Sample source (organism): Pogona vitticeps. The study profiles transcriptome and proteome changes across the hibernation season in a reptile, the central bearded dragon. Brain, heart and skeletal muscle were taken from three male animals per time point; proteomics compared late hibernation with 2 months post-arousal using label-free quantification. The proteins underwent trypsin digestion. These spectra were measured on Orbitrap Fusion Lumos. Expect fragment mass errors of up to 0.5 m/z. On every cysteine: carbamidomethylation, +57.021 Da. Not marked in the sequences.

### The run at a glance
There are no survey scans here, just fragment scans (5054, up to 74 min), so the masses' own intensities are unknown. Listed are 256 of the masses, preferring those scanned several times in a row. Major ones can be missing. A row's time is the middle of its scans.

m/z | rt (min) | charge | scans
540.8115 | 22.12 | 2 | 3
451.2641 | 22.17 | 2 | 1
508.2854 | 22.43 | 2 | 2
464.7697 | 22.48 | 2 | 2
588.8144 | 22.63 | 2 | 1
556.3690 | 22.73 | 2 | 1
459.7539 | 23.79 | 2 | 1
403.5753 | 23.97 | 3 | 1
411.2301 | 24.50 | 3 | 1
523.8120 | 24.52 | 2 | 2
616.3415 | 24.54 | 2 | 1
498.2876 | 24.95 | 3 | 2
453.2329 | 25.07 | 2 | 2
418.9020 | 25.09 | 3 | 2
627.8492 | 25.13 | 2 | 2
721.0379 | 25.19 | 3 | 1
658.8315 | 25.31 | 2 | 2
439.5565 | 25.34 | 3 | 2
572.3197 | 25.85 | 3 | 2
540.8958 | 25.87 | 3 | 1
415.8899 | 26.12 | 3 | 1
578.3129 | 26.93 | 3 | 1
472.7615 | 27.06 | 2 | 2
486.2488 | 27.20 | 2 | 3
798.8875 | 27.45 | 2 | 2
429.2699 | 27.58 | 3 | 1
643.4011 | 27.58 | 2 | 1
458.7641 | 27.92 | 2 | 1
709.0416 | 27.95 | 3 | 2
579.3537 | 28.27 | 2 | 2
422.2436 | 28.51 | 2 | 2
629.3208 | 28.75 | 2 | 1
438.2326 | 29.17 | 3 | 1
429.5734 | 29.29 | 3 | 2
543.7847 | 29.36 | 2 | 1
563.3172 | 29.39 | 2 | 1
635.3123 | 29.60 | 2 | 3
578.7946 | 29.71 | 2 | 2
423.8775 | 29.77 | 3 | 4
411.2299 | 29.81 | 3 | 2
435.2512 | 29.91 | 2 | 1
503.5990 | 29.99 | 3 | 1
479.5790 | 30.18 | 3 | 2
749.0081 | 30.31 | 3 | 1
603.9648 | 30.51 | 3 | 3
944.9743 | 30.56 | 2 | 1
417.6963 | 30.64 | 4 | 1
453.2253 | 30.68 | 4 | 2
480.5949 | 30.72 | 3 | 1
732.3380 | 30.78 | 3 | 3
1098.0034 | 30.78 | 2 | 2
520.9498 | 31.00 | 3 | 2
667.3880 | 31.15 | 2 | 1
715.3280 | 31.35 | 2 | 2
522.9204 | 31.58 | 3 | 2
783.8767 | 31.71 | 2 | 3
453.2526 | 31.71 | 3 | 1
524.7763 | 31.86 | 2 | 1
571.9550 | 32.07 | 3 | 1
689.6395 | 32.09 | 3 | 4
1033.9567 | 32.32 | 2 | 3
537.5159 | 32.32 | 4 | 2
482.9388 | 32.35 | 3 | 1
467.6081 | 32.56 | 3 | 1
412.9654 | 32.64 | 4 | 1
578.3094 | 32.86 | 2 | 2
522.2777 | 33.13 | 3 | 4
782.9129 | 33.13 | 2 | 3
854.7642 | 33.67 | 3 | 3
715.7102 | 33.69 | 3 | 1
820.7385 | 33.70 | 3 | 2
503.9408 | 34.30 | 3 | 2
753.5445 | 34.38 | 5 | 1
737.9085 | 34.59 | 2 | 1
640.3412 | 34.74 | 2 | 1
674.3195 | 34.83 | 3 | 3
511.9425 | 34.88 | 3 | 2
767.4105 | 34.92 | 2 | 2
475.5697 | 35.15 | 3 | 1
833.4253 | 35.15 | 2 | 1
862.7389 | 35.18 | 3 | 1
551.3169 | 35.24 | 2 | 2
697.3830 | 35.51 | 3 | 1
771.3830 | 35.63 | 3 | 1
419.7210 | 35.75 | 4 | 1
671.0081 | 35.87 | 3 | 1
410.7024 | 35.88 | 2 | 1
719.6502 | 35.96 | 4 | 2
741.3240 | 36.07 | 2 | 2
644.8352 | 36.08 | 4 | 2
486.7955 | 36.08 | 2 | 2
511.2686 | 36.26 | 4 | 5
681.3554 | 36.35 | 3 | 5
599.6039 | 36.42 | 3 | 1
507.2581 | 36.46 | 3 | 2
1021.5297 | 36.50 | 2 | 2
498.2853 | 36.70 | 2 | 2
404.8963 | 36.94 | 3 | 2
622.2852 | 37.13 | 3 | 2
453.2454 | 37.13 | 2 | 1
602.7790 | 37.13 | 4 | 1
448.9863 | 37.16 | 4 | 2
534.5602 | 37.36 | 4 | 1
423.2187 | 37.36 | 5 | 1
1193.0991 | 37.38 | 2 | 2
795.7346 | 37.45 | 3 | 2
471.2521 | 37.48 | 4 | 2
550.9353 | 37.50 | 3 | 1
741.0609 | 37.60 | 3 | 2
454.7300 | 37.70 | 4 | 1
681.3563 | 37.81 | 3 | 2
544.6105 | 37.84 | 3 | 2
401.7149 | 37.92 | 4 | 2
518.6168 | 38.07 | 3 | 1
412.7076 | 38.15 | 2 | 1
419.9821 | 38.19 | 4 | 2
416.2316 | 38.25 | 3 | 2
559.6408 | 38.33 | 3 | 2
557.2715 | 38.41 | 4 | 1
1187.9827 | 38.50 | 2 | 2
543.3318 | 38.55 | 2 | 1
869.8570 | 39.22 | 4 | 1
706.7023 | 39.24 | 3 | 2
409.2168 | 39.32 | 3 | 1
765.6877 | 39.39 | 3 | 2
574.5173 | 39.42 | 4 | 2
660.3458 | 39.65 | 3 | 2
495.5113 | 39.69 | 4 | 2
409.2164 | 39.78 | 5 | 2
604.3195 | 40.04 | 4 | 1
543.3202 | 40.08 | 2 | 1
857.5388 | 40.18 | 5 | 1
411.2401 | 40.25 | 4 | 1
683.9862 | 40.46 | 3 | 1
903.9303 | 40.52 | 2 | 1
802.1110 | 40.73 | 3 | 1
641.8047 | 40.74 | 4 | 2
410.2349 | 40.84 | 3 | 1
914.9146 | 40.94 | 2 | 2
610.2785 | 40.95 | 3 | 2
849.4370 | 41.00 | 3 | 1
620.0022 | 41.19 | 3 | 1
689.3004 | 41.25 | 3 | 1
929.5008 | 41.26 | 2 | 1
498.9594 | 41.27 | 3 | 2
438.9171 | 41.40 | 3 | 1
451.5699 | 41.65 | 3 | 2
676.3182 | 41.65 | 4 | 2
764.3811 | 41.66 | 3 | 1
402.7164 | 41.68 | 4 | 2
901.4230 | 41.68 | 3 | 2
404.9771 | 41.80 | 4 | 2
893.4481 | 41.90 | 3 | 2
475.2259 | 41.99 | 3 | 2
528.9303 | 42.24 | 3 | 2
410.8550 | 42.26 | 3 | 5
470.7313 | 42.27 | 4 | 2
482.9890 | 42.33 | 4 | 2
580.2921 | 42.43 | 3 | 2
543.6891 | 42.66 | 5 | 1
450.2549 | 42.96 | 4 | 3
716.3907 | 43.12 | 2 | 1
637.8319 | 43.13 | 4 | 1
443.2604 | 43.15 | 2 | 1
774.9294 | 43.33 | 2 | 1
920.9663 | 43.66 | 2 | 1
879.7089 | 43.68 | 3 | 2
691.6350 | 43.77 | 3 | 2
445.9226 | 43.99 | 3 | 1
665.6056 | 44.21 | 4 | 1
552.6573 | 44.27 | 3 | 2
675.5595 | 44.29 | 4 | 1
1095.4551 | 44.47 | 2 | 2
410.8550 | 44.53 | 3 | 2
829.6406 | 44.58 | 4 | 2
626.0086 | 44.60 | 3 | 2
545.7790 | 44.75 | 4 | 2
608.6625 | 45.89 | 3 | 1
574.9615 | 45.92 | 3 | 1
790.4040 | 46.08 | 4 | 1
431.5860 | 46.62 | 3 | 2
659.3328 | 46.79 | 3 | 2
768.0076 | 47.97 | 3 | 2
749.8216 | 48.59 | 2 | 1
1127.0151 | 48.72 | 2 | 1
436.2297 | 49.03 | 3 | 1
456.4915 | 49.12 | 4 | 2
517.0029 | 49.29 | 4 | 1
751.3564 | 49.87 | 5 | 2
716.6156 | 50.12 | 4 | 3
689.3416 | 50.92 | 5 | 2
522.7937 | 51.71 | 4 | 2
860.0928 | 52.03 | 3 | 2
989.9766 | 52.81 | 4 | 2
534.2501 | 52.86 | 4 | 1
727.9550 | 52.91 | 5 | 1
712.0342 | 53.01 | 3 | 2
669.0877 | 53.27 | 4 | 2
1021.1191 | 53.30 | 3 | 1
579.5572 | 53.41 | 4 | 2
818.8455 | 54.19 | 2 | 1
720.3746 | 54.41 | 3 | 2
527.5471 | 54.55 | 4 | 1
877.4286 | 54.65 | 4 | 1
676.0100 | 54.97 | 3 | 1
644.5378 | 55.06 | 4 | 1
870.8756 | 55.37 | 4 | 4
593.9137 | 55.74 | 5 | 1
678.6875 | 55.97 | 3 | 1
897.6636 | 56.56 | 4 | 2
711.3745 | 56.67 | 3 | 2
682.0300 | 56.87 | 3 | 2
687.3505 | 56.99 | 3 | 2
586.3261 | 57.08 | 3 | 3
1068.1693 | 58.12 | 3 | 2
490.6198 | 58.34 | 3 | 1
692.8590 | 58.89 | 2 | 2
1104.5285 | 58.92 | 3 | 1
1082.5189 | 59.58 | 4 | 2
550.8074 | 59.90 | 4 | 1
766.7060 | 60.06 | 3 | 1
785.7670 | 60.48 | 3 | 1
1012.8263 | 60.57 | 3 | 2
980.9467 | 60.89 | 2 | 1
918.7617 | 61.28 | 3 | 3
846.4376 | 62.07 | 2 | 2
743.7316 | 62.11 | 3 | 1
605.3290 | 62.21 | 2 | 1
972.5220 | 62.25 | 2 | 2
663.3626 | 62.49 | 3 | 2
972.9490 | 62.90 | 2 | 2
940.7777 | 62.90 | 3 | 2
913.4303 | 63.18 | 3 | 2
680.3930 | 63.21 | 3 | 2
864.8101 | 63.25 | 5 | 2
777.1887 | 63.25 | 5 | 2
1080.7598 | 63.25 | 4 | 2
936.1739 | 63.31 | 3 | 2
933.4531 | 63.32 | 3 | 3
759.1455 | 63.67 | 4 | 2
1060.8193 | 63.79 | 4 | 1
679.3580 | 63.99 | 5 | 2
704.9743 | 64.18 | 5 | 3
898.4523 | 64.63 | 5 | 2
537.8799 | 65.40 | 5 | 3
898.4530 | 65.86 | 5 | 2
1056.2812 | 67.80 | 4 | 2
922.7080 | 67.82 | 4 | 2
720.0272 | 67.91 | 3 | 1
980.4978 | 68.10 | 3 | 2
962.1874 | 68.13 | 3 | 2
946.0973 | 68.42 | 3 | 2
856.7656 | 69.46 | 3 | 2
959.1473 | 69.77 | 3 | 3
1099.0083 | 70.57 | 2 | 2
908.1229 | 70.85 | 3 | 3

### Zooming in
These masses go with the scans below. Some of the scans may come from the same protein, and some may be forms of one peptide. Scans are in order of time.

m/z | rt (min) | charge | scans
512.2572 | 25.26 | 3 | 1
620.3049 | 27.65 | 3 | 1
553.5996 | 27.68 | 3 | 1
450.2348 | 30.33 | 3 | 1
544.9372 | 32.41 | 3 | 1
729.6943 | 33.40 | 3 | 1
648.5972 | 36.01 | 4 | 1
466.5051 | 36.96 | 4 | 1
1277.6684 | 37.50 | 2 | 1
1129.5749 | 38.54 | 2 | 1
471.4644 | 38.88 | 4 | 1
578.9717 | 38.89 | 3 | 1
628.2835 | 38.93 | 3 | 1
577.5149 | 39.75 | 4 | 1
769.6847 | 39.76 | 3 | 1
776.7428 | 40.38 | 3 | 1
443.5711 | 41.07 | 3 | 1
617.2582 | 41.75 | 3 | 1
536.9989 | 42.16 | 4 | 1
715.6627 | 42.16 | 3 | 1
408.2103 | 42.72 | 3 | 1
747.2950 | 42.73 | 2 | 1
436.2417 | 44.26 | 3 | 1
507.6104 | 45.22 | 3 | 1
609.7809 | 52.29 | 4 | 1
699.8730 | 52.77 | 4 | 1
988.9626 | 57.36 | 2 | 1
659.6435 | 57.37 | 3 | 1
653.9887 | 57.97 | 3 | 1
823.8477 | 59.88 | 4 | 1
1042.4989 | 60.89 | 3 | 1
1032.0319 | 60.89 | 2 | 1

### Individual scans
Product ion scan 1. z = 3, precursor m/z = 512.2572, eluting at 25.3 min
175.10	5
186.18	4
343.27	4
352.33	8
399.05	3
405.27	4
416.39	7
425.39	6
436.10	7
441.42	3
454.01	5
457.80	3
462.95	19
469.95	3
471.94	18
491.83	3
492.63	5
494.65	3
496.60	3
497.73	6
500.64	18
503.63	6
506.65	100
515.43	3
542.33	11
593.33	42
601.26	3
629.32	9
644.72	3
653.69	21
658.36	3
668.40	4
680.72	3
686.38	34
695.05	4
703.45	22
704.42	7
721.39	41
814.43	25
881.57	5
Peak assignments: precursor-18(3+) at 506.65, y5 at 593.33, y6 at 721.39, b7 at 686.38, b8 at 814.43, y13(2+) at 703.45, b9-18(2+) at 462.95, b9(2+) at 471.94, b5 at 542.33, b6 at 629.32, y7(2+) at 425.39, y1 at 175.10, y8(2+) at 454.01, b7-18 at 668.40, y3 at 405.27, b3 at 343.27, b10(2+) at 515.43
Proposed sequence: (ac)-SGRAQSGKQSTTER
Assignment confidence: 99%

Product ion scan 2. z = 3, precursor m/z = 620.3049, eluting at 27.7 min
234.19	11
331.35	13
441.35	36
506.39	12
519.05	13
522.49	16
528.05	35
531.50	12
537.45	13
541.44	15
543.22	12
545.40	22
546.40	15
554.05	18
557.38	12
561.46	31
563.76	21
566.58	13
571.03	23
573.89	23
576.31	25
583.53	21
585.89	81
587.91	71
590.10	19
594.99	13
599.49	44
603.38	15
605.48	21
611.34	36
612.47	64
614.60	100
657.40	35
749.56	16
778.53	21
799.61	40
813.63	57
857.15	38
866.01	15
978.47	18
Peak assignments: precursor-18(3+) at 614.60, b17(2+) at 813.63, b18(2+) at 857.15, b7(2+) at 441.35, b13(2+) at 657.40, b11-18(2+) at 561.46, y12 at 978.47, b15(2+) at 749.56, b16(3+) at 519.05, y2 at 234.19
Proposed sequence: RVQRPEDGSGGSSPSGASK
Assignment confidence: 90%

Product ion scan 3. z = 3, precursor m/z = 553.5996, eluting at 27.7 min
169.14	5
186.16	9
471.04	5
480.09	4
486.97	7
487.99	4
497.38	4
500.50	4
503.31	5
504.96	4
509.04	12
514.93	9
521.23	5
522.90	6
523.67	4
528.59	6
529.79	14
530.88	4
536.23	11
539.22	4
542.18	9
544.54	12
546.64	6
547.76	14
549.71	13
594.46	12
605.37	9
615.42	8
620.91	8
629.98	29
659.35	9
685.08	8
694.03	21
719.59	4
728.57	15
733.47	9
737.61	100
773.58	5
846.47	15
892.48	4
Peak assignments: y14(2+) at 737.61, y12(2+) at 629.98, y13(2+) at 694.03, y14-18(2+) at 728.57, precursor-18(3+) at 547.76, y10(2+) at 529.79, y11(2+) at 594.46, b2 at 186.16, b11-18(2+) at 542.18, y6 at 615.42, y12-18(2+) at 620.91, b10(2+) at 522.90, b2-17 at 169.14, y8 at 773.58
Proposed sequence: GQSQAEREGTGSAQPR
Assignment confidence: 90%

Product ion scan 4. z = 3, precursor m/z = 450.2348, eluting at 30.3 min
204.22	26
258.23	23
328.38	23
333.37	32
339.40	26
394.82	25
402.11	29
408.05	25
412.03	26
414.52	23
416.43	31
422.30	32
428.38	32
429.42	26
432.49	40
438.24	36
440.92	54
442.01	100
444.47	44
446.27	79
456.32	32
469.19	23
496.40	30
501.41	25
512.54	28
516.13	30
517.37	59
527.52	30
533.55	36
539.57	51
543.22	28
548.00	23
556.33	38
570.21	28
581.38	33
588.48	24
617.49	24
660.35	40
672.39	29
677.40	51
Peak assignments: y4 at 446.27, y5 at 517.37, y6 at 677.40, precursor-18(3+) at 444.47, y8(2+) at 432.49, y3 at 333.37, b7 at 672.39, y6(2+) at 339.40, y2 at 204.22, y7-18(2+) at 394.82
Proposed sequence: KKSAAGECALEGK
Assignment confidence: 99%

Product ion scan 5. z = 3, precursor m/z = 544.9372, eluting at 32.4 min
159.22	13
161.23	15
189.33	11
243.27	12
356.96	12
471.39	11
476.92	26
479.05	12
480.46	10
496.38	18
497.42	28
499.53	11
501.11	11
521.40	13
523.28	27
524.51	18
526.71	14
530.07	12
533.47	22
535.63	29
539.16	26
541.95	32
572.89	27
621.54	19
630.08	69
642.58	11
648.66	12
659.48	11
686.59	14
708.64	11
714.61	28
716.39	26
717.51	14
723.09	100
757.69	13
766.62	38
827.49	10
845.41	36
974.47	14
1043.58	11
Peak assignments: y12(2+) at 723.09, y11(2+) at 630.08, y13(2+) at 766.62, y4 at 497.42, y10(2+) at 572.89, precursor-18(3+) at 539.16, a2 at 161.23, W immonium at 159.22, y6(2+) or b3-18 at 356.96, y8(2+) at 479.05, y9 at 1043.58, y7 at 827.49
Proposed sequence: TSWNTSEDSKPRPK
Assignment confidence: 99%

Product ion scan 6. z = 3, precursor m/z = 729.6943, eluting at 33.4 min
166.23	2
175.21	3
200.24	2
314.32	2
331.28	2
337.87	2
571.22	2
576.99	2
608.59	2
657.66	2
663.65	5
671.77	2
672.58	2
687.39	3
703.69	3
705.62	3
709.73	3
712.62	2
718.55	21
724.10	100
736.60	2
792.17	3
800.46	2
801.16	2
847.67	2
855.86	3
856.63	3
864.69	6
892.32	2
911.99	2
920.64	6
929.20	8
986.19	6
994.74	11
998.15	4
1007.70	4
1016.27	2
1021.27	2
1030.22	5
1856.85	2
Peak assignments: precursor-18(3+) at 724.10, y15(2+) at 994.74, y14(2+) or b15(2+) at 929.20, y16(2+) at 1030.22, b16-18(2+) at 998.15, y1 at 175.21, y16(3+) at 687.39, y10(2+) at 672.58, b2 at 200.24
Proposed sequence: QAMEQQQQQRQETLERR
Assignment confidence: 99%

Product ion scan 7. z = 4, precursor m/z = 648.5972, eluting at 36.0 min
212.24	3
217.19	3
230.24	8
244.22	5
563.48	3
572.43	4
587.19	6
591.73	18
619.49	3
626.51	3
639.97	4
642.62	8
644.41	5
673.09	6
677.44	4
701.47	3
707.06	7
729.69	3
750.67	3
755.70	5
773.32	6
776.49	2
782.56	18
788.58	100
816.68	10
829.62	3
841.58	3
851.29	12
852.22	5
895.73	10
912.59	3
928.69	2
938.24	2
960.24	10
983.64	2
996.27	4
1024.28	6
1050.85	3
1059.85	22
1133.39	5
Peak assignments: y22(3+) at 788.58, y20(2+) at 1059.85, y22-17(3+) or y22-18(3+) at 782.56, y17-18(3+) or y17-17(3+) at 591.73, y17(2+) at 895.73, y15(2+) at 816.68, y18(2+) at 960.24, b2 at 230.24, y12(2+) at 673.09, y19(2+) at 1024.28, y21(2+) at 1133.39, y2 at 244.22, y5 at 572.43, y6 at 701.47, y13(2+) at 729.69, b2-18 at 212.24, y7 at 829.62
Proposed sequence: TKPFAQESASSLGKQSDKETVKPK
Assignment confidence: 99%

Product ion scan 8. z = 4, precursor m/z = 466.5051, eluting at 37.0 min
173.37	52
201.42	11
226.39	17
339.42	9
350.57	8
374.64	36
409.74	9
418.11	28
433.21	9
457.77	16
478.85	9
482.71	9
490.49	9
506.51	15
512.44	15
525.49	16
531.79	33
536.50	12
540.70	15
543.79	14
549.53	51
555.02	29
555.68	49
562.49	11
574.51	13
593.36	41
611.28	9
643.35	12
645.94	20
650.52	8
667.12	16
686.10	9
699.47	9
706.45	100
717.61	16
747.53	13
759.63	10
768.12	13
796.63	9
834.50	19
Peak assignments: a2 or y3(2+) at 173.37, y15(3+) at 531.79, y13(2+) at 717.61, y12(2+) at 667.12, y14(3+) at 512.44, y14(2+) at 768.12, y5 at 562.49, b15(2+) at 759.63, y4 at 433.21, y13(3+) at 478.85, y6 at 699.47, y15(2+) at 796.63
Proposed sequence: SLAGTTGKIATYHESAKK
Assignment confidence: 99%

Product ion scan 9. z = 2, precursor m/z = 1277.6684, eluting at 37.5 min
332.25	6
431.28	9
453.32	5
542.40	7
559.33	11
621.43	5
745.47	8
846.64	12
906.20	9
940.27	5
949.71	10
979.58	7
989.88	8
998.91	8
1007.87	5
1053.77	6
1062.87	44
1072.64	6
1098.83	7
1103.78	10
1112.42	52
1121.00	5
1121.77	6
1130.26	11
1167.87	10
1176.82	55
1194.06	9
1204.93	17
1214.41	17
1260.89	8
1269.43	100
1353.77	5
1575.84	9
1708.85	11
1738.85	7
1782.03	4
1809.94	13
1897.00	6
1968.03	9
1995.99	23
Peak assignments: b21(2+) at 1112.42, b20(2+) at 1062.87, b19 at 1995.99, b23(2+) at 1204.93, b17 at 1809.94, b8 at 846.64, y16 at 1708.85, y5 at 559.33, y4 at 431.28, a19 at 1968.03, y22(2+) at 1194.06, b15 at 1575.84, y7 at 745.47, b16 at 1738.85, y9 at 979.58, y5-17 at 542.40, b10 at 1072.64, y3 at 332.25, b18 at 1897.00, b6 at 621.43, b4 at 453.32, y13 at 1353.77, a17 at 1782.03
Proposed sequence: APKRPAPKPEEASSEYASVQVQGK
Assignment confidence: 99%

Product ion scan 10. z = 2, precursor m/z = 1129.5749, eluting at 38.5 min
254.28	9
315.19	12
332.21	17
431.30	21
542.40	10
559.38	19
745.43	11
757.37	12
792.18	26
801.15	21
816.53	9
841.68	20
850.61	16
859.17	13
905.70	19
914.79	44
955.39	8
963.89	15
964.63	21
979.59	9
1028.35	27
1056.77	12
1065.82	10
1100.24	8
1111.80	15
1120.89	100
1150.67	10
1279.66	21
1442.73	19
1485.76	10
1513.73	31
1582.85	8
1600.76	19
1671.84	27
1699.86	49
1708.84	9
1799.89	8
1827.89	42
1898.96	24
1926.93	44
Compared with scan 9, this peptide measures about 296.19 Da lighter. Recurring here: scan 9's y3, y4, y5, y7, y9 and y16. Shifted by that mass: scan 9's b15 to 1279.66 (b12 here), b16 to 1442.73 (b13 here), b17 to 1513.73 (b14 here), b18 to 1600.76 (b15 here), b19 to 1699.86 (b16 here).
Peak assignments: precursor-18(2+) at 1120.89, b16 at 1699.86, b17(2+) at 914.79, b18 at 1926.93, b17 at 1827.89, b14 at 1513.73, a16 at 1671.84, a18 at 1898.96, b15(2+) at 801.15, b12 at 1279.66, y4 at 431.30, b13 at 1442.73, b8 or b17-18(2+) at 905.70, y5 at 559.38, b15 at 1600.76, y3 at 332.21, b16(2+) at 850.61, y3-17 at 315.19, b14(2+) at 757.37, b20(2+) at 1056.77, y7 at 745.43, a14 at 1485.76, y5-17 at 542.40, b11 at 1150.67, y9 at 979.59, y16 at 1708.84, b2 at 254.28, y8 at 816.53, a17 at 1799.89, b15-18 at 1582.85
Proposed sequence: RPAPKPEEASSEYASVQVQGK
Assignment confidence: 99%

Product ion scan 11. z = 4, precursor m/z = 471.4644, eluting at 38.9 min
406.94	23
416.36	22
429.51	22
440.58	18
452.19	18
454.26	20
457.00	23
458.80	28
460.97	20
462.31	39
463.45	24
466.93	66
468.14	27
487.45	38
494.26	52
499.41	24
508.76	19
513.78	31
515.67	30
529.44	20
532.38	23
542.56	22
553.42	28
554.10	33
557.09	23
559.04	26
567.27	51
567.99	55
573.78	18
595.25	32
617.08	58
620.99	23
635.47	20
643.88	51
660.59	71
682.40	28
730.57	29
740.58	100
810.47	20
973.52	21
Peak assignments: y11(2+) at 740.58, y10(2+) at 660.59, precursor-18(4+) at 466.93, y9(2+) at 617.08, y11(3+) at 494.26, y8(2+) at 567.27, y7(2+) at 487.45, y5 at 682.40, y4 at 553.42, y3 at 416.36, y7 at 973.52, y6 at 810.47
Proposed sequence: TNGMCSVCYKEHLQR
Assignment confidence: 99%

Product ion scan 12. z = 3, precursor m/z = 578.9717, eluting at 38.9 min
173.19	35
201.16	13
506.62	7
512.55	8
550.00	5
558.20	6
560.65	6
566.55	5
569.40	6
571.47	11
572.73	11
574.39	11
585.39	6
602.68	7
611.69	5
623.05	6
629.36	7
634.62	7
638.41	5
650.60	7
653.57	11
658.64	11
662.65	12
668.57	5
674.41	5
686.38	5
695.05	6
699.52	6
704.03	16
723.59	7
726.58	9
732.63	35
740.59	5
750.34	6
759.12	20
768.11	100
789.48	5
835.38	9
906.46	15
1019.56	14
Against scan 8, this peptide measures about 128.10 Da lighter. Shifted by that mass, divided by the ion's charge: scan 8's y6 to 571.47 (y5 here), y13(2+) to 653.57 (y12(2+) here), y14(2+) to 704.03 (y13(2+) here), y15(2+) to 732.63 (y14(2+) here).
Peak assignments: y15(2+) at 768.11, y14(2+) at 732.63, a2 at 173.19, y15-18(2+) or b15(2+) at 759.12, y13(2+) at 704.03, y8 at 906.46, y9 at 1019.56, b2 at 201.16, y5 at 571.47, y12(2+) at 653.57, y7 at 835.38, y15(3+) at 512.55, y14-18(2+) at 723.59, y13-18(2+) at 695.05
Proposed sequence: SLAGTTGKIATYHESAK
Assignment confidence: 99%

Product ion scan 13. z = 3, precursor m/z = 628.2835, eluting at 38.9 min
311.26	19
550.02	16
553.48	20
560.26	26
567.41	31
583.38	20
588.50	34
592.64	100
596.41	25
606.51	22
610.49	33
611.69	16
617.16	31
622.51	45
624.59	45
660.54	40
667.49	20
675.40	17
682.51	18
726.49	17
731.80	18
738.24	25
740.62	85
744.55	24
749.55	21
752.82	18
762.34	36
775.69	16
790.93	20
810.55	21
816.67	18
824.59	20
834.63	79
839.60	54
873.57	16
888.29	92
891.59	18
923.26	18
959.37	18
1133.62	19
The same neutral mass as scan 11, at another charge and at about the same time. Shared peaks include that scan's y4, y5, y6, y8(2+), y9(2+), y10(2+) and y11(2+).
Peak assignments: y11(2+) at 740.62, y13(2+) at 834.63, precursor-18(3+) at 622.51, y10(2+) at 660.54, y9(2+) at 617.16, y8(2+) at 567.41, y6 at 810.55, y4 at 553.48, b13(2+) at 790.93, y8 at 1133.62, y14(2+) at 891.59, y5 at 682.51
Proposed sequence: TNGMCSVCYKEHLQR
Assignment confidence: 99%

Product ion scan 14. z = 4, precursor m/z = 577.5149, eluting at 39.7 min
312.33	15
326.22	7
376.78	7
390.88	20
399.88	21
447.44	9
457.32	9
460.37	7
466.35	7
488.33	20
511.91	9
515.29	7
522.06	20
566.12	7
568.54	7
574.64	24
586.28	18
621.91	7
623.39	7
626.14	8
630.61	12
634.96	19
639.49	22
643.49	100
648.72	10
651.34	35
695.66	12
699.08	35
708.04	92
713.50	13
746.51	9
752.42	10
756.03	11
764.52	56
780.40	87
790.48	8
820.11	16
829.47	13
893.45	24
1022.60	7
Peak assignments: y10(2+) at 643.49, y11(2+) at 708.04, b6 at 780.40, y12(2+) at 764.52, b5 at 651.34, b7 at 893.45, y6(2+) at 399.88, y8(2+) at 522.06, b4 at 488.33, b6(2+) at 390.88, y9(2+) at 586.28, b13(2+) or y13-18(2+) at 820.11, y2 at 312.33, a6 at 752.42, b8(2+) at 511.91, b7(2+) at 447.44, b12-18(2+) at 746.51, y7(2+) at 457.32, b8 at 1022.60, a5 at 623.39, a4 at 460.37
Proposed sequence: YRPAYELENEEDERNSRH
Assignment confidence: 99%

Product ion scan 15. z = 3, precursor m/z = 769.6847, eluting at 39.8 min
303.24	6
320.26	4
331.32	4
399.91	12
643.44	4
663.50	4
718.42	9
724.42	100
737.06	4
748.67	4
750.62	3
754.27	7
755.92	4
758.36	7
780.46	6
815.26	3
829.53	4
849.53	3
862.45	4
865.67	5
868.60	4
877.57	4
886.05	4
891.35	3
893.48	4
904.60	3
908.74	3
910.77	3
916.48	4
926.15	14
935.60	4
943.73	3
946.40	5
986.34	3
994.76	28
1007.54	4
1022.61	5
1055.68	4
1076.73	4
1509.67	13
The same neutral mass as scan 14, at another charge and at about the same time. Shared peaks include that scan's b7, b8, y6(2+) and y10(2+).
Peak assignments: y16(2+) at 994.76, b12 at 1509.67, y6(2+) at 399.91, b17(3+) at 718.42, b2-17 at 303.24, b8 at 1022.61, b7 at 893.48, b2 at 320.26, y10(2+) at 643.44, b17(2+) at 1076.73, y14(2+) at 910.77
Proposed sequence: YRPAYELENEEDERNSRH
Assignment confidence: 90%

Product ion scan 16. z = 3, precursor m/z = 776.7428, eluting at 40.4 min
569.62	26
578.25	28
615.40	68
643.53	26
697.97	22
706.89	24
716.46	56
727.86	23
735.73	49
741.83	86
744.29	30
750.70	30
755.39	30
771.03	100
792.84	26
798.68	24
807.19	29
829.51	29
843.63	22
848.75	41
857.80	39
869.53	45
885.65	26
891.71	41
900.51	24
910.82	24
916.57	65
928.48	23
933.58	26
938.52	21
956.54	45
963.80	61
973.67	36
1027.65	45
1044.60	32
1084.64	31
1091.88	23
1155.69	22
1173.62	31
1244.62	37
Peak assignments: precursor-18(3+) at 771.03, y5 at 615.40, y8 at 916.57, b18(2+) at 963.80, y6 at 716.46, b8 at 869.53, b9 at 956.54, b19(2+) at 1027.65, b16(2+) at 857.80, y11 at 1244.62, y9 at 1044.60, y10 at 1173.62, b10 at 1084.64, b7 at 755.39, b14(2+) at 750.70, y7 at 829.51, b15(2+) at 807.19, b11(2+) or y10-18(2+) at 578.25, b13(2+) at 706.89, b20(2+) at 1091.88, b11 at 1155.69, b13-18(2+) at 697.97, b9-18 at 938.52
Proposed sequence: LALTREANSKAEQSITPDQQK
Assignment confidence: 99%

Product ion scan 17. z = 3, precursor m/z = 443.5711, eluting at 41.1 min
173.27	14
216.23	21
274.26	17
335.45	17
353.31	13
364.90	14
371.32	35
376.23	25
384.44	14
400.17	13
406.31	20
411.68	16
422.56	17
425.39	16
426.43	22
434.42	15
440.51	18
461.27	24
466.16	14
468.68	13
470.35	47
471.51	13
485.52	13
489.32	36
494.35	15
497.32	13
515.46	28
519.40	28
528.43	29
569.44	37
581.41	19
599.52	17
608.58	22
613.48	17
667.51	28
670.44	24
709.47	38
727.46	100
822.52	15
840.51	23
Peak assignments: y7 at 727.46, y4 at 470.35, y5 at 569.44, b5 at 489.32, y3 at 371.32, y11(2+) at 528.43, a5 at 461.27, y6 at 670.44, y8 at 840.51, y12(2+) at 608.58, y2-18 at 216.23, y12-18(2+) at 599.52, b2 at 274.26, y8-18 at 822.52, y3-18 at 353.31, y4 iso1 at 471.51
Proposed sequence: LCSGAIGTVVHSK
Assignment confidence: 99%

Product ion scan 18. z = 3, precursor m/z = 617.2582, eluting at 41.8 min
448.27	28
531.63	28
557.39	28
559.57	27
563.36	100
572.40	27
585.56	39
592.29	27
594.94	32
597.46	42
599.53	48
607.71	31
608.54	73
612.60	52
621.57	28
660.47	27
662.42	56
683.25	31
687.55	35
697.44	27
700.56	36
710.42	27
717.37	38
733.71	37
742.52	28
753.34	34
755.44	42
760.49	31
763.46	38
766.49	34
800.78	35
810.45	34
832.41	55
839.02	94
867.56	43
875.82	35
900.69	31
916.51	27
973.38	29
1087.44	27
Peak assignments: y4 at 563.36, y5 at 662.42, y6 at 763.46, y15(2+) at 875.82, b11(2+) at 594.94, b9 at 973.38, y3 at 448.27, b10 at 1087.44, b8 or y8-18 at 916.51
Proposed sequence: VGCDHMDTGNTVDCLR
Assignment confidence: 99%

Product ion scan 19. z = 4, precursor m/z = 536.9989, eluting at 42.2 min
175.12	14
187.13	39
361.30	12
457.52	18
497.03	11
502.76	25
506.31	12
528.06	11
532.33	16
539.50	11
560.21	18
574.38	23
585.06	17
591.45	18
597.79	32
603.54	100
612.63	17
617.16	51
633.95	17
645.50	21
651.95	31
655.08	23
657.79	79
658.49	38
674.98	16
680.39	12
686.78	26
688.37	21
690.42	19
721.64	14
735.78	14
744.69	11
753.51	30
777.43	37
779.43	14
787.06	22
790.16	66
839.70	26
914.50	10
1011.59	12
Peak assignments: y17(3+) at 603.54, y18(3+) or b19(3+) at 657.79, y6 or b7 at 777.43, y14(2+) at 753.51, y19(3+) at 686.78, y14(3+) at 502.76, y16(3+) at 574.38, y5 at 690.42, y4-17 at 560.21, y1 or b2 at 175.12, y8 at 1011.59, y8(2+) at 506.31, y2 at 361.30, y7 at 914.50
Proposed sequence: SSYSSQHGAAASPHSLSEWR
Assignment confidence: 99%

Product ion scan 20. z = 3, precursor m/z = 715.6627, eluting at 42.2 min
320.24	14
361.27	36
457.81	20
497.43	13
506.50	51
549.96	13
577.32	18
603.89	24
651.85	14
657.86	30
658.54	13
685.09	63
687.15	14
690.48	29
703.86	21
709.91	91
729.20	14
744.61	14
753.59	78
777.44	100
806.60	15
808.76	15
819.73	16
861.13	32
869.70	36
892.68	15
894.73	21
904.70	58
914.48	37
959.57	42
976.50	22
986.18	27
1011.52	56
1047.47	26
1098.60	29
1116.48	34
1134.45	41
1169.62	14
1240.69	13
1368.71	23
The same neutral mass as scan 19, at another charge and at about the same time. The peaks in common include scan 19's y2, y5, y7, y8, y8(2+) and y14(2+).
Peak assignments: y6 at 777.44, precursor-18(3+) at 709.91, y14(2+) at 753.59, y13(2+) or b14(2+) at 685.09, y17(2+) at 904.70, y8 at 1011.52, y8(2+) at 506.50, b12 at 1134.45, y7 at 914.48, y2 at 361.27, b12-18 at 1116.48, y16(2+) at 861.13, y18(3+) or b19(3+) at 657.86, y9 at 1098.60, y5 at 690.48, y18(2+) or b19(2+) at 986.18, b11 at 1047.47, y13 or b14 at 1368.71, b10 at 976.50, y7(2+) at 457.81, y4 at 577.32, y10 at 1169.62, y14-18(2+) at 744.61, b3-18 at 320.24, y11 at 1240.69, y9(2+) at 549.96
Proposed sequence: SSYSSQHGAAASPHSLSEWR
Assignment confidence: 99%

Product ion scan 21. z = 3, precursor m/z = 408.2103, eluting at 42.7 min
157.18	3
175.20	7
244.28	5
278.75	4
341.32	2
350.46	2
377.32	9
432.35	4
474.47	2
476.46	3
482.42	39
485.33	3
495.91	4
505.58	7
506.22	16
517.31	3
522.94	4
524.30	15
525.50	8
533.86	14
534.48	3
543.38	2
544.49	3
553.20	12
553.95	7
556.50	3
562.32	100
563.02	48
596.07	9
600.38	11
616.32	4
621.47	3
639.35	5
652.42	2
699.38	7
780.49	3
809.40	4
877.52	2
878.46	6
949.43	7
Peak assignments: y10(2+) at 562.32, y4-18 at 506.22, y4 at 524.30, y9(2+) at 533.86, y10-18(2+) at 553.20, y3 at 377.32, y1 at 175.20, b7 at 699.38, y5 at 639.35, y7 at 809.40
Proposed sequence: VGTRGLDFSDR
Assignment confidence: 99%

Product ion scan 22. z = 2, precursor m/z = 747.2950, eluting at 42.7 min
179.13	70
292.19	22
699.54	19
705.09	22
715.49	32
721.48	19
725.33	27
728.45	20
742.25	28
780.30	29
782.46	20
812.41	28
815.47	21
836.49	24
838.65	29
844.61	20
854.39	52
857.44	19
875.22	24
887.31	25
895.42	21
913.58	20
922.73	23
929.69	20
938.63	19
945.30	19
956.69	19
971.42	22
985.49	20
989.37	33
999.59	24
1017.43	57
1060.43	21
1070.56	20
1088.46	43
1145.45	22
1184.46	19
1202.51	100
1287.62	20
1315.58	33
Peak assignments: b11 at 1202.51, y1 at 179.13, b8 at 1017.43, b7 at 854.39, b9 at 1088.46, b12 at 1315.58, b6 at 725.33, b10 at 1145.45, y2 at 292.19, a9 at 1060.43, a12 at 1287.62, b11-18 at 1184.46
Proposed sequence: VHEEDDEYAGGLC
Assignment confidence: 99%

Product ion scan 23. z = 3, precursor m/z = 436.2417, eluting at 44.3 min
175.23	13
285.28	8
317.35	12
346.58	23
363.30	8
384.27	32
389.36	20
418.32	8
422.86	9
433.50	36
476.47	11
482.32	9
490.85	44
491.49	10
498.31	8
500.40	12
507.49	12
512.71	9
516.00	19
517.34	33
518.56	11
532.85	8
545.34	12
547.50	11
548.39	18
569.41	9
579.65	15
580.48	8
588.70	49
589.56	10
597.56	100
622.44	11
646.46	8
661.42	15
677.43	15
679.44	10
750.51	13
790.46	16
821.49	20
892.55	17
Peak assignments: y9(2+) at 597.56, b3 at 433.50, y4 at 517.34, y3 at 389.36, y8(2+) at 516.00, b4 at 548.39, b6 at 790.46, b5 at 661.42, y1 at 175.23, y4-17 at 500.40, y5 at 646.46
Proposed sequence: IYRDLEQTIR
Assignment confidence: 99%

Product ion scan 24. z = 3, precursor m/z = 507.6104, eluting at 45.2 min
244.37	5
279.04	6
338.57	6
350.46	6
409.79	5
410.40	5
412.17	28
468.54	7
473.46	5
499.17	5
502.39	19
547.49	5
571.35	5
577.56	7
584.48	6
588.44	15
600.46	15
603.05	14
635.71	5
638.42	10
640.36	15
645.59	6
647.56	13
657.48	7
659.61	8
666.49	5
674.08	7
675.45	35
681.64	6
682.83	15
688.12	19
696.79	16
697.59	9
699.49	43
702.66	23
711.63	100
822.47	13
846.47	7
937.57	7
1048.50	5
Relative to scan 21, this peptide measures about 298.20 Da heavier. Recurring here: that scan's b7. Shifted by that mass, divided by the ion's charge: that scan's y1 to 473.46 (y4 here), y3 to 675.45 (y6 here), y4 to 822.47 (y7 here), y5 to 937.57 (y8 here), y9(2+) to 682.83 (y12(2+) here).
Peak assignments: y13(2+) at 711.63, b7 at 699.49, y6 at 675.45, y7(2+) at 412.17, y13-18(2+) at 702.66, b13(2+) at 688.12, y12(2+) at 682.83, y5 at 588.44, b11(2+) at 603.05, y7 at 822.47, b12(2+) at 659.61, y12-18(2+) at 674.08, y8 at 937.57, y6-18 at 657.48, b8 at 846.47, b6 at 584.48, b7(2+) at 350.46, y4 at 473.46, y5-17 at 571.35, b10 at 1048.50
Proposed sequence: VGTRGLDFSDRIGK
Assignment confidence: 99%

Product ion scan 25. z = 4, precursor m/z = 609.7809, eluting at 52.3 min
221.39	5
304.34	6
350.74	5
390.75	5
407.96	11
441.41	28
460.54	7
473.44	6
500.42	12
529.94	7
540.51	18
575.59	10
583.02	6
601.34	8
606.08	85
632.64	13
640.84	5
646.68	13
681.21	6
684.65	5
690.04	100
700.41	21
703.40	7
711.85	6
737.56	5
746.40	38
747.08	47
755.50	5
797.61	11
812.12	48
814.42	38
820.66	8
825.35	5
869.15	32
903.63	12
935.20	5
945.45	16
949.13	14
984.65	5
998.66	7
Peak assignments: b11(2+) at 690.04, b13(2+) at 812.12, b12(2+) at 746.40, y6 at 814.42, b14(2+) at 869.15, y3 at 441.41, y5 at 700.41, y4 at 540.51, y7 at 945.45, b15(2+) at 949.13, b10(2+) at 632.64, y15(3+) at 646.68, b4 at 500.42, y6(2+) at 407.96, b9(2+) at 575.59, b16(2+) at 998.66, b6-17 at 703.40, y8(2+) at 529.94, y2 at 304.34, y7(2+) at 473.44, y3(2+) at 221.39, b12-18(2+) at 737.56, y5(2+) at 350.74
Proposed sequence: RIDDGYRLCNDLMNCVHER
Assignment confidence: 99%

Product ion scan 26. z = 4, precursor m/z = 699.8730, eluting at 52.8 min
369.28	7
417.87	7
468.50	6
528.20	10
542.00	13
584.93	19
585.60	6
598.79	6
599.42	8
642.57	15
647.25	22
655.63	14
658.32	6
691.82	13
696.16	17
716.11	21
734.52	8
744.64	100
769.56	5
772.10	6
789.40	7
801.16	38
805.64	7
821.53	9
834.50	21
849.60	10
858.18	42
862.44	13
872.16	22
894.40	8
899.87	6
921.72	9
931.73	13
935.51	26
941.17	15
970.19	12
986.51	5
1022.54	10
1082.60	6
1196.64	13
Peak assignments: y13(2+) at 744.64, y15(2+) at 858.18, y14(2+) at 801.16, b10 at 935.51, y12(2+) at 716.11, y10(2+) at 584.93, y11(2+) at 642.57, b13(2+) at 655.63, b11(2+) at 542.00, y16(2+) at 931.73, y24(3+) or b17-18(2+) at 862.44, b12 at 1196.64, b9 at 821.53, b8 at 734.52, b3 at 369.28, b12(2+) at 598.79, b11 at 1082.60, b10(2+) at 468.50, y25(3+) at 899.87
Proposed sequence: VLRPPGGGSNFNLGFDLPKEQQGGRR
Assignment confidence: 99%

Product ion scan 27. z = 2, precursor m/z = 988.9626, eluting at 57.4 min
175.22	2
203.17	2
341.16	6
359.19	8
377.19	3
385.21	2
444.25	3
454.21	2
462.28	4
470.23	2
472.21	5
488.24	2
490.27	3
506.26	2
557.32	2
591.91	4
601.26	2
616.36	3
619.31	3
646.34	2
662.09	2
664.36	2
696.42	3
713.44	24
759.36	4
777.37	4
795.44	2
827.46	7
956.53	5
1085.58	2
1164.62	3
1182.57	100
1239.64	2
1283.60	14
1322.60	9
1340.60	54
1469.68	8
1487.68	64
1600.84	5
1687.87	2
Peak assignments: y10 at 1182.57, y13 at 1487.68, y12 at 1340.60, y6 at 713.44, y11 at 1283.60, y12-18 at 1322.60, y13-18 at 1469.68, b4-18 at 359.19, y7 at 827.46, y8 at 956.53, y14 at 1600.84, b5-18 at 472.21, a5 at 462.28, b8-18 at 777.37, y10(2+) at 591.91, y5 at 616.36, y6-17 at 696.42, y10-18 at 1164.62, b6-18 at 619.31, b5 at 490.27, b4 at 377.19, y9 at 1085.58, y15 at 1687.87, b2 at 203.17, b8 at 795.44
Proposed sequence: MASSIFGTPEENPPSWAR
Assignment confidence: 99%

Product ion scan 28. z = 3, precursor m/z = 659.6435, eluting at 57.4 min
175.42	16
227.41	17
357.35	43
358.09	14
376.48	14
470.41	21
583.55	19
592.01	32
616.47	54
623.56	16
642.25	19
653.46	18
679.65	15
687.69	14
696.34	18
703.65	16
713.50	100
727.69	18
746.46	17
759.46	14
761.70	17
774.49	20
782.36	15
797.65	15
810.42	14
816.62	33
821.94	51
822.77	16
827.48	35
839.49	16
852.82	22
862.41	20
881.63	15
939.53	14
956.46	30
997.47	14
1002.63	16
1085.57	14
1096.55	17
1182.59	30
The same neutral mass as scan 27, in a different charge state and at about the same time. Shared peaks include that scan's y5, y6, y7, y8, y9, y10 and y10(2+).
Peak assignments: y6 at 713.50, y5 at 616.47, y6(2+) at 357.35, y7 at 827.48, y10(2+) at 592.01, y8 at 956.46, y10 at 1182.59, y11(2+) at 642.25, y6-17 at 696.34, y1 at 175.42, y7-17 at 810.42, y9 at 1085.57, y8-17 at 939.53
Proposed sequence: MASSIFGTPEENPPSWAR
Assignment confidence: 90%

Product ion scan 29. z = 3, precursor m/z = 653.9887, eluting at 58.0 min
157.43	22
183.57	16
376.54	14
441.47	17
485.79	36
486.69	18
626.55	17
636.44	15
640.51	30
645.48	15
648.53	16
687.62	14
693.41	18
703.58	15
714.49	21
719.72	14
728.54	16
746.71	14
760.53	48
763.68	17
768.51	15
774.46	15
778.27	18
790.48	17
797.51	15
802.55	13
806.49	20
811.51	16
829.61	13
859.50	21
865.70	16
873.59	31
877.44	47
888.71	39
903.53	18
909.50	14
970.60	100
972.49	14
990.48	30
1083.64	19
Peak assignments: y9 at 970.60, y7 at 760.53, b7 at 877.44, y15(2+) at 888.71, y9(2+) at 485.79, y8 at 873.59, b8 at 990.48, b7-18 at 859.50, b6 at 714.49, b14-18(2+) at 806.49, y10 at 1083.64, y6 at 703.58, y13(2+) at 774.46, b8-18 at 972.49
Proposed sequence: SPPMDWYLPLGEDKPKS
Assignment confidence: 99%

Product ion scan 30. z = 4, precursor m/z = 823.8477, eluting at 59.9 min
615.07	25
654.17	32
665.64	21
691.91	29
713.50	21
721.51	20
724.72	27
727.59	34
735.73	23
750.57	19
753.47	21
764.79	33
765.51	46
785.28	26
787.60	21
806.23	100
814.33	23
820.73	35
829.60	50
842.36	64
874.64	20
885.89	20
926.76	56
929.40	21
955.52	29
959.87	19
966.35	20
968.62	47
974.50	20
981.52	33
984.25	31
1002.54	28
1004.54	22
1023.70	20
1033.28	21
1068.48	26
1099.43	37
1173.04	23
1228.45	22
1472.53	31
Peak assignments: y7 at 842.36, b16(2+) at 926.76, y15(2+) at 829.60, y17(2+) at 968.62, b10 at 1099.43, y14(2+) at 764.79, y5 at 654.17, y25(3+) or b9 at 984.25, b13 at 1472.53, y8 at 955.52, y6 at 785.28, y9 at 1068.48, b18-18(2+) at 1004.54, b11 at 1228.45, y18(2+) at 1033.28, b9-18 at 966.35, y13(2+) at 721.51
Proposed sequence: GLGDHEMDEDEEDYESSSAKLLGMSFMNR
Assignment confidence: 99%

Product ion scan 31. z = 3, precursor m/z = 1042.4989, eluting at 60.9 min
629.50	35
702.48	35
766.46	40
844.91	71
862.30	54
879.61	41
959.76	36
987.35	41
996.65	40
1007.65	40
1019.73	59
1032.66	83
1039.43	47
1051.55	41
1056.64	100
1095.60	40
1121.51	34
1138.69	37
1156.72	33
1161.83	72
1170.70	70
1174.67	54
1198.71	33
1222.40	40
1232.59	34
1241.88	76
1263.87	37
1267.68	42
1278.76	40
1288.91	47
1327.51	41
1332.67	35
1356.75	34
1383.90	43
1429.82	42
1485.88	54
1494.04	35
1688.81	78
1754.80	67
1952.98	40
Peak assignments: y10 at 1056.64, y11 at 1170.70, y13 at 1485.88, y24(2+) at 1383.90, b10 at 987.35, y17 at 1952.98, y9 at 959.76, y12 at 1356.75
Proposed sequence: NTSGPGMPMNWPQLEEWNPDATQVVAKK
Assignment confidence: 90%

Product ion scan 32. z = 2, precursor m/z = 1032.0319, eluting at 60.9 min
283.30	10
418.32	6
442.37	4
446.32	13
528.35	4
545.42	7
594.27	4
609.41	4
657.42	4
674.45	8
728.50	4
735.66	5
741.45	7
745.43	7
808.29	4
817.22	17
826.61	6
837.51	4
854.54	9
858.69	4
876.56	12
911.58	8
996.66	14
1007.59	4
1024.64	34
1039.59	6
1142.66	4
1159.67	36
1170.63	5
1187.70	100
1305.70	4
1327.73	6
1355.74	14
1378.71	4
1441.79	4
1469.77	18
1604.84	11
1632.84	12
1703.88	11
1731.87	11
Peak assignments: b11 at 1187.70, a11 at 1159.67, b10 at 1024.64, b14 at 1469.77, b15(2+) at 817.22, a10 at 996.66, b13 at 1355.74, b15 at 1632.84, y8 at 876.56, b16 at 1731.87, a16 at 1703.88, y15-17 at 1604.84, b8 at 854.54, b9 at 911.58, b7 at 741.45, a13 at 1327.73, a8 at 826.61, y9 at 1039.59, b11-17 at 1170.63, b14(2+) at 735.66, y12-17 at 1305.70, b4 at 442.37, a5 at 528.35, a14 at 1441.79, b8-17 at 837.51, b10-17 at 1007.59
Proposed sequence: GRLDNGQLGLYPANYVEAI
Assignment confidence: 99%

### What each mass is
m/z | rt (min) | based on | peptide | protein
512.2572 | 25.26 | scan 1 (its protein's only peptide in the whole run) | (ac)-SGRAQSGKQSTTER | PPP3CC (rests on one peptide)
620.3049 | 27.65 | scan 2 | RVQRPEDGSGGSSPSGASK | EVL
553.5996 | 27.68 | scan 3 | GQSQAEREGTGSAQPR | PITPNM1
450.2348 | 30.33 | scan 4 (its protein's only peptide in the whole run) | KKSAAGECALEGK | SARS1 (rests on one peptide)
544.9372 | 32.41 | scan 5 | TSWNTSEDSKPRPK | ANK3
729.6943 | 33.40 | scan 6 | QAMEQQQQQRQETLERR | EVL
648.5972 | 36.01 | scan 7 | TKPFAQESASSLGKQSDKETVKPK | ANK3
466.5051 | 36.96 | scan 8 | SLAGTTGKIATYHESAKK | AMER2
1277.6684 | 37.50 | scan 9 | APKRPAPKPEEASSEYASVQVQGK | Tyrosine-protein phosphatase non-receptor type substrate 1-like (A0ABM5G532)
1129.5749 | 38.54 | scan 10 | RPAPKPEEASSEYASVQVQGK | Tyrosine-protein phosphatase non-receptor type substrate 1-like (A0ABM5G532)
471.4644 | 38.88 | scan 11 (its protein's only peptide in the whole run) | TNGMCSVCYKEHLQR | ZFAND6 (rests on one peptide)
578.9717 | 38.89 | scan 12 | SLAGTTGKIATYHESAK | AMER2
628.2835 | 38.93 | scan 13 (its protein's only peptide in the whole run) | TNGMCSVCYKEHLQR | ZFAND6 (rests on one peptide)
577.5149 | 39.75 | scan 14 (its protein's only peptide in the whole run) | YRPAYELENEEDERNSRH | FLAD1 (rests on one peptide)
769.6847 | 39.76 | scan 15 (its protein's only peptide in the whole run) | YRPAYELENEEDERNSRH | FLAD1 (rests on one peptide)
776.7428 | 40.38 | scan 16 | LALTREANSKAEQSITPDQQK | PACSIN1
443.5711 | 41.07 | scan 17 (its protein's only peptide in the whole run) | LCSGAIGTVVHSK | MTCH2 (rests on one peptide)
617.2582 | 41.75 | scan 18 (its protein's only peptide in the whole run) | VGCDHMDTGNTVDCLR | NLGN2 (rests on one peptide)
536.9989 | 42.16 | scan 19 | SSYSSQHGAAASPHSLSEWR | PITPNM1
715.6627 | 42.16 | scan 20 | SSYSSQHGAAASPHSLSEWR | PITPNM1
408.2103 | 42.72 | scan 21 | VGTRGLDFSDR | DCTN2
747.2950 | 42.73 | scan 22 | VHEEDDEYAGGLC | NAPG
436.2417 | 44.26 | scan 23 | IYRDLEQTIR | PACSIN1
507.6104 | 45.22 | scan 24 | VGTRGLDFSDRIGK | DCTN2
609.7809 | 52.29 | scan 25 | RIDDGYRLCNDLMNCVHER | PACSIN1
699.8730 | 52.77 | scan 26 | VLRPPGGGSNFNLGFDLPKEQQGGRR | JPT1
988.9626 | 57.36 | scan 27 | MASSIFGTPEENPPSWAR | JPT1
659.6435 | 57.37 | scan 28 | MASSIFGTPEENPPSWAR | JPT1
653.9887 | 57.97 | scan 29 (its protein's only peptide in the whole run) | SPPMDWYLPLGEDKPKS | C14H22orf39 (rests on one peptide)
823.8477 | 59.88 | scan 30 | GLGDHEMDEDEEDYESSSAKLLGMSFMNR | LNPEP
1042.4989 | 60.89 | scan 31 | NTSGPGMPMNWPQLEEWNPDATQVVAKK | PACSIN1
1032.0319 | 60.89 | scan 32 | GRLDNGQLGLYPANYVEAI | PACSIN1

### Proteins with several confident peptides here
- Scans 2 and 6: 2 peptides of Ena/VASP-like protein (EVL, A0ABM5FBH6). These scans cover residues 170-186 and 564-582 of its 744 residues.
- Scans 3, 19 and 20: 2 peptides of Membrane-associated phosphatidylinositol transfer protein 1 isoform X1 (PITPNM1, A0ABM5F849). These scans cover residues 330-349 and 1227-1242 of its 1256 residues.
- Scans 5 and 7: 2 peptides of Ankyrin-3 isoform X1 (ANK3, A0ABM5G0R0). These scans cover residues 4240-4263 and 4306-4319 of its 4437 residues.
- Scans 8 and 12: 2 peptides of APC membrane recruitment protein 2 (AMER2, A0ABM5FWN8). These scans cover residues 584-601 of its 601 residues.
- Scans 9 and 10: 2 peptides of Tyrosine-protein phosphatase non-receptor type substrate 1-like (LOC110086039, A0ABM5G532). These scans cover residues 473-496 of its 496 residues.
- Scans 16, 23, 25, 31 and 32: 5 peptides of Protein kinase C and casein kinase substrate in neurons protein 1 isoform X1 (PACSIN1, A0ABM5G786). These scans cover residues 31-49, 169-189, 267-276, 289-316 and 427-445 of its 445 residues.
- Scans 21 and 24: 2 peptides of Dynactin subunit 2 (DCTN2, A0A6J0SCQ9). These scans cover residues 62-75 of its 404 residues.
- Scans 26, 27 and 28: 2 peptides of Jupiter microtubule associated homolog 1 (JPT1, A0A6J0UMN9). These scans cover residues 20-45 and 48-65 of its 155 residues.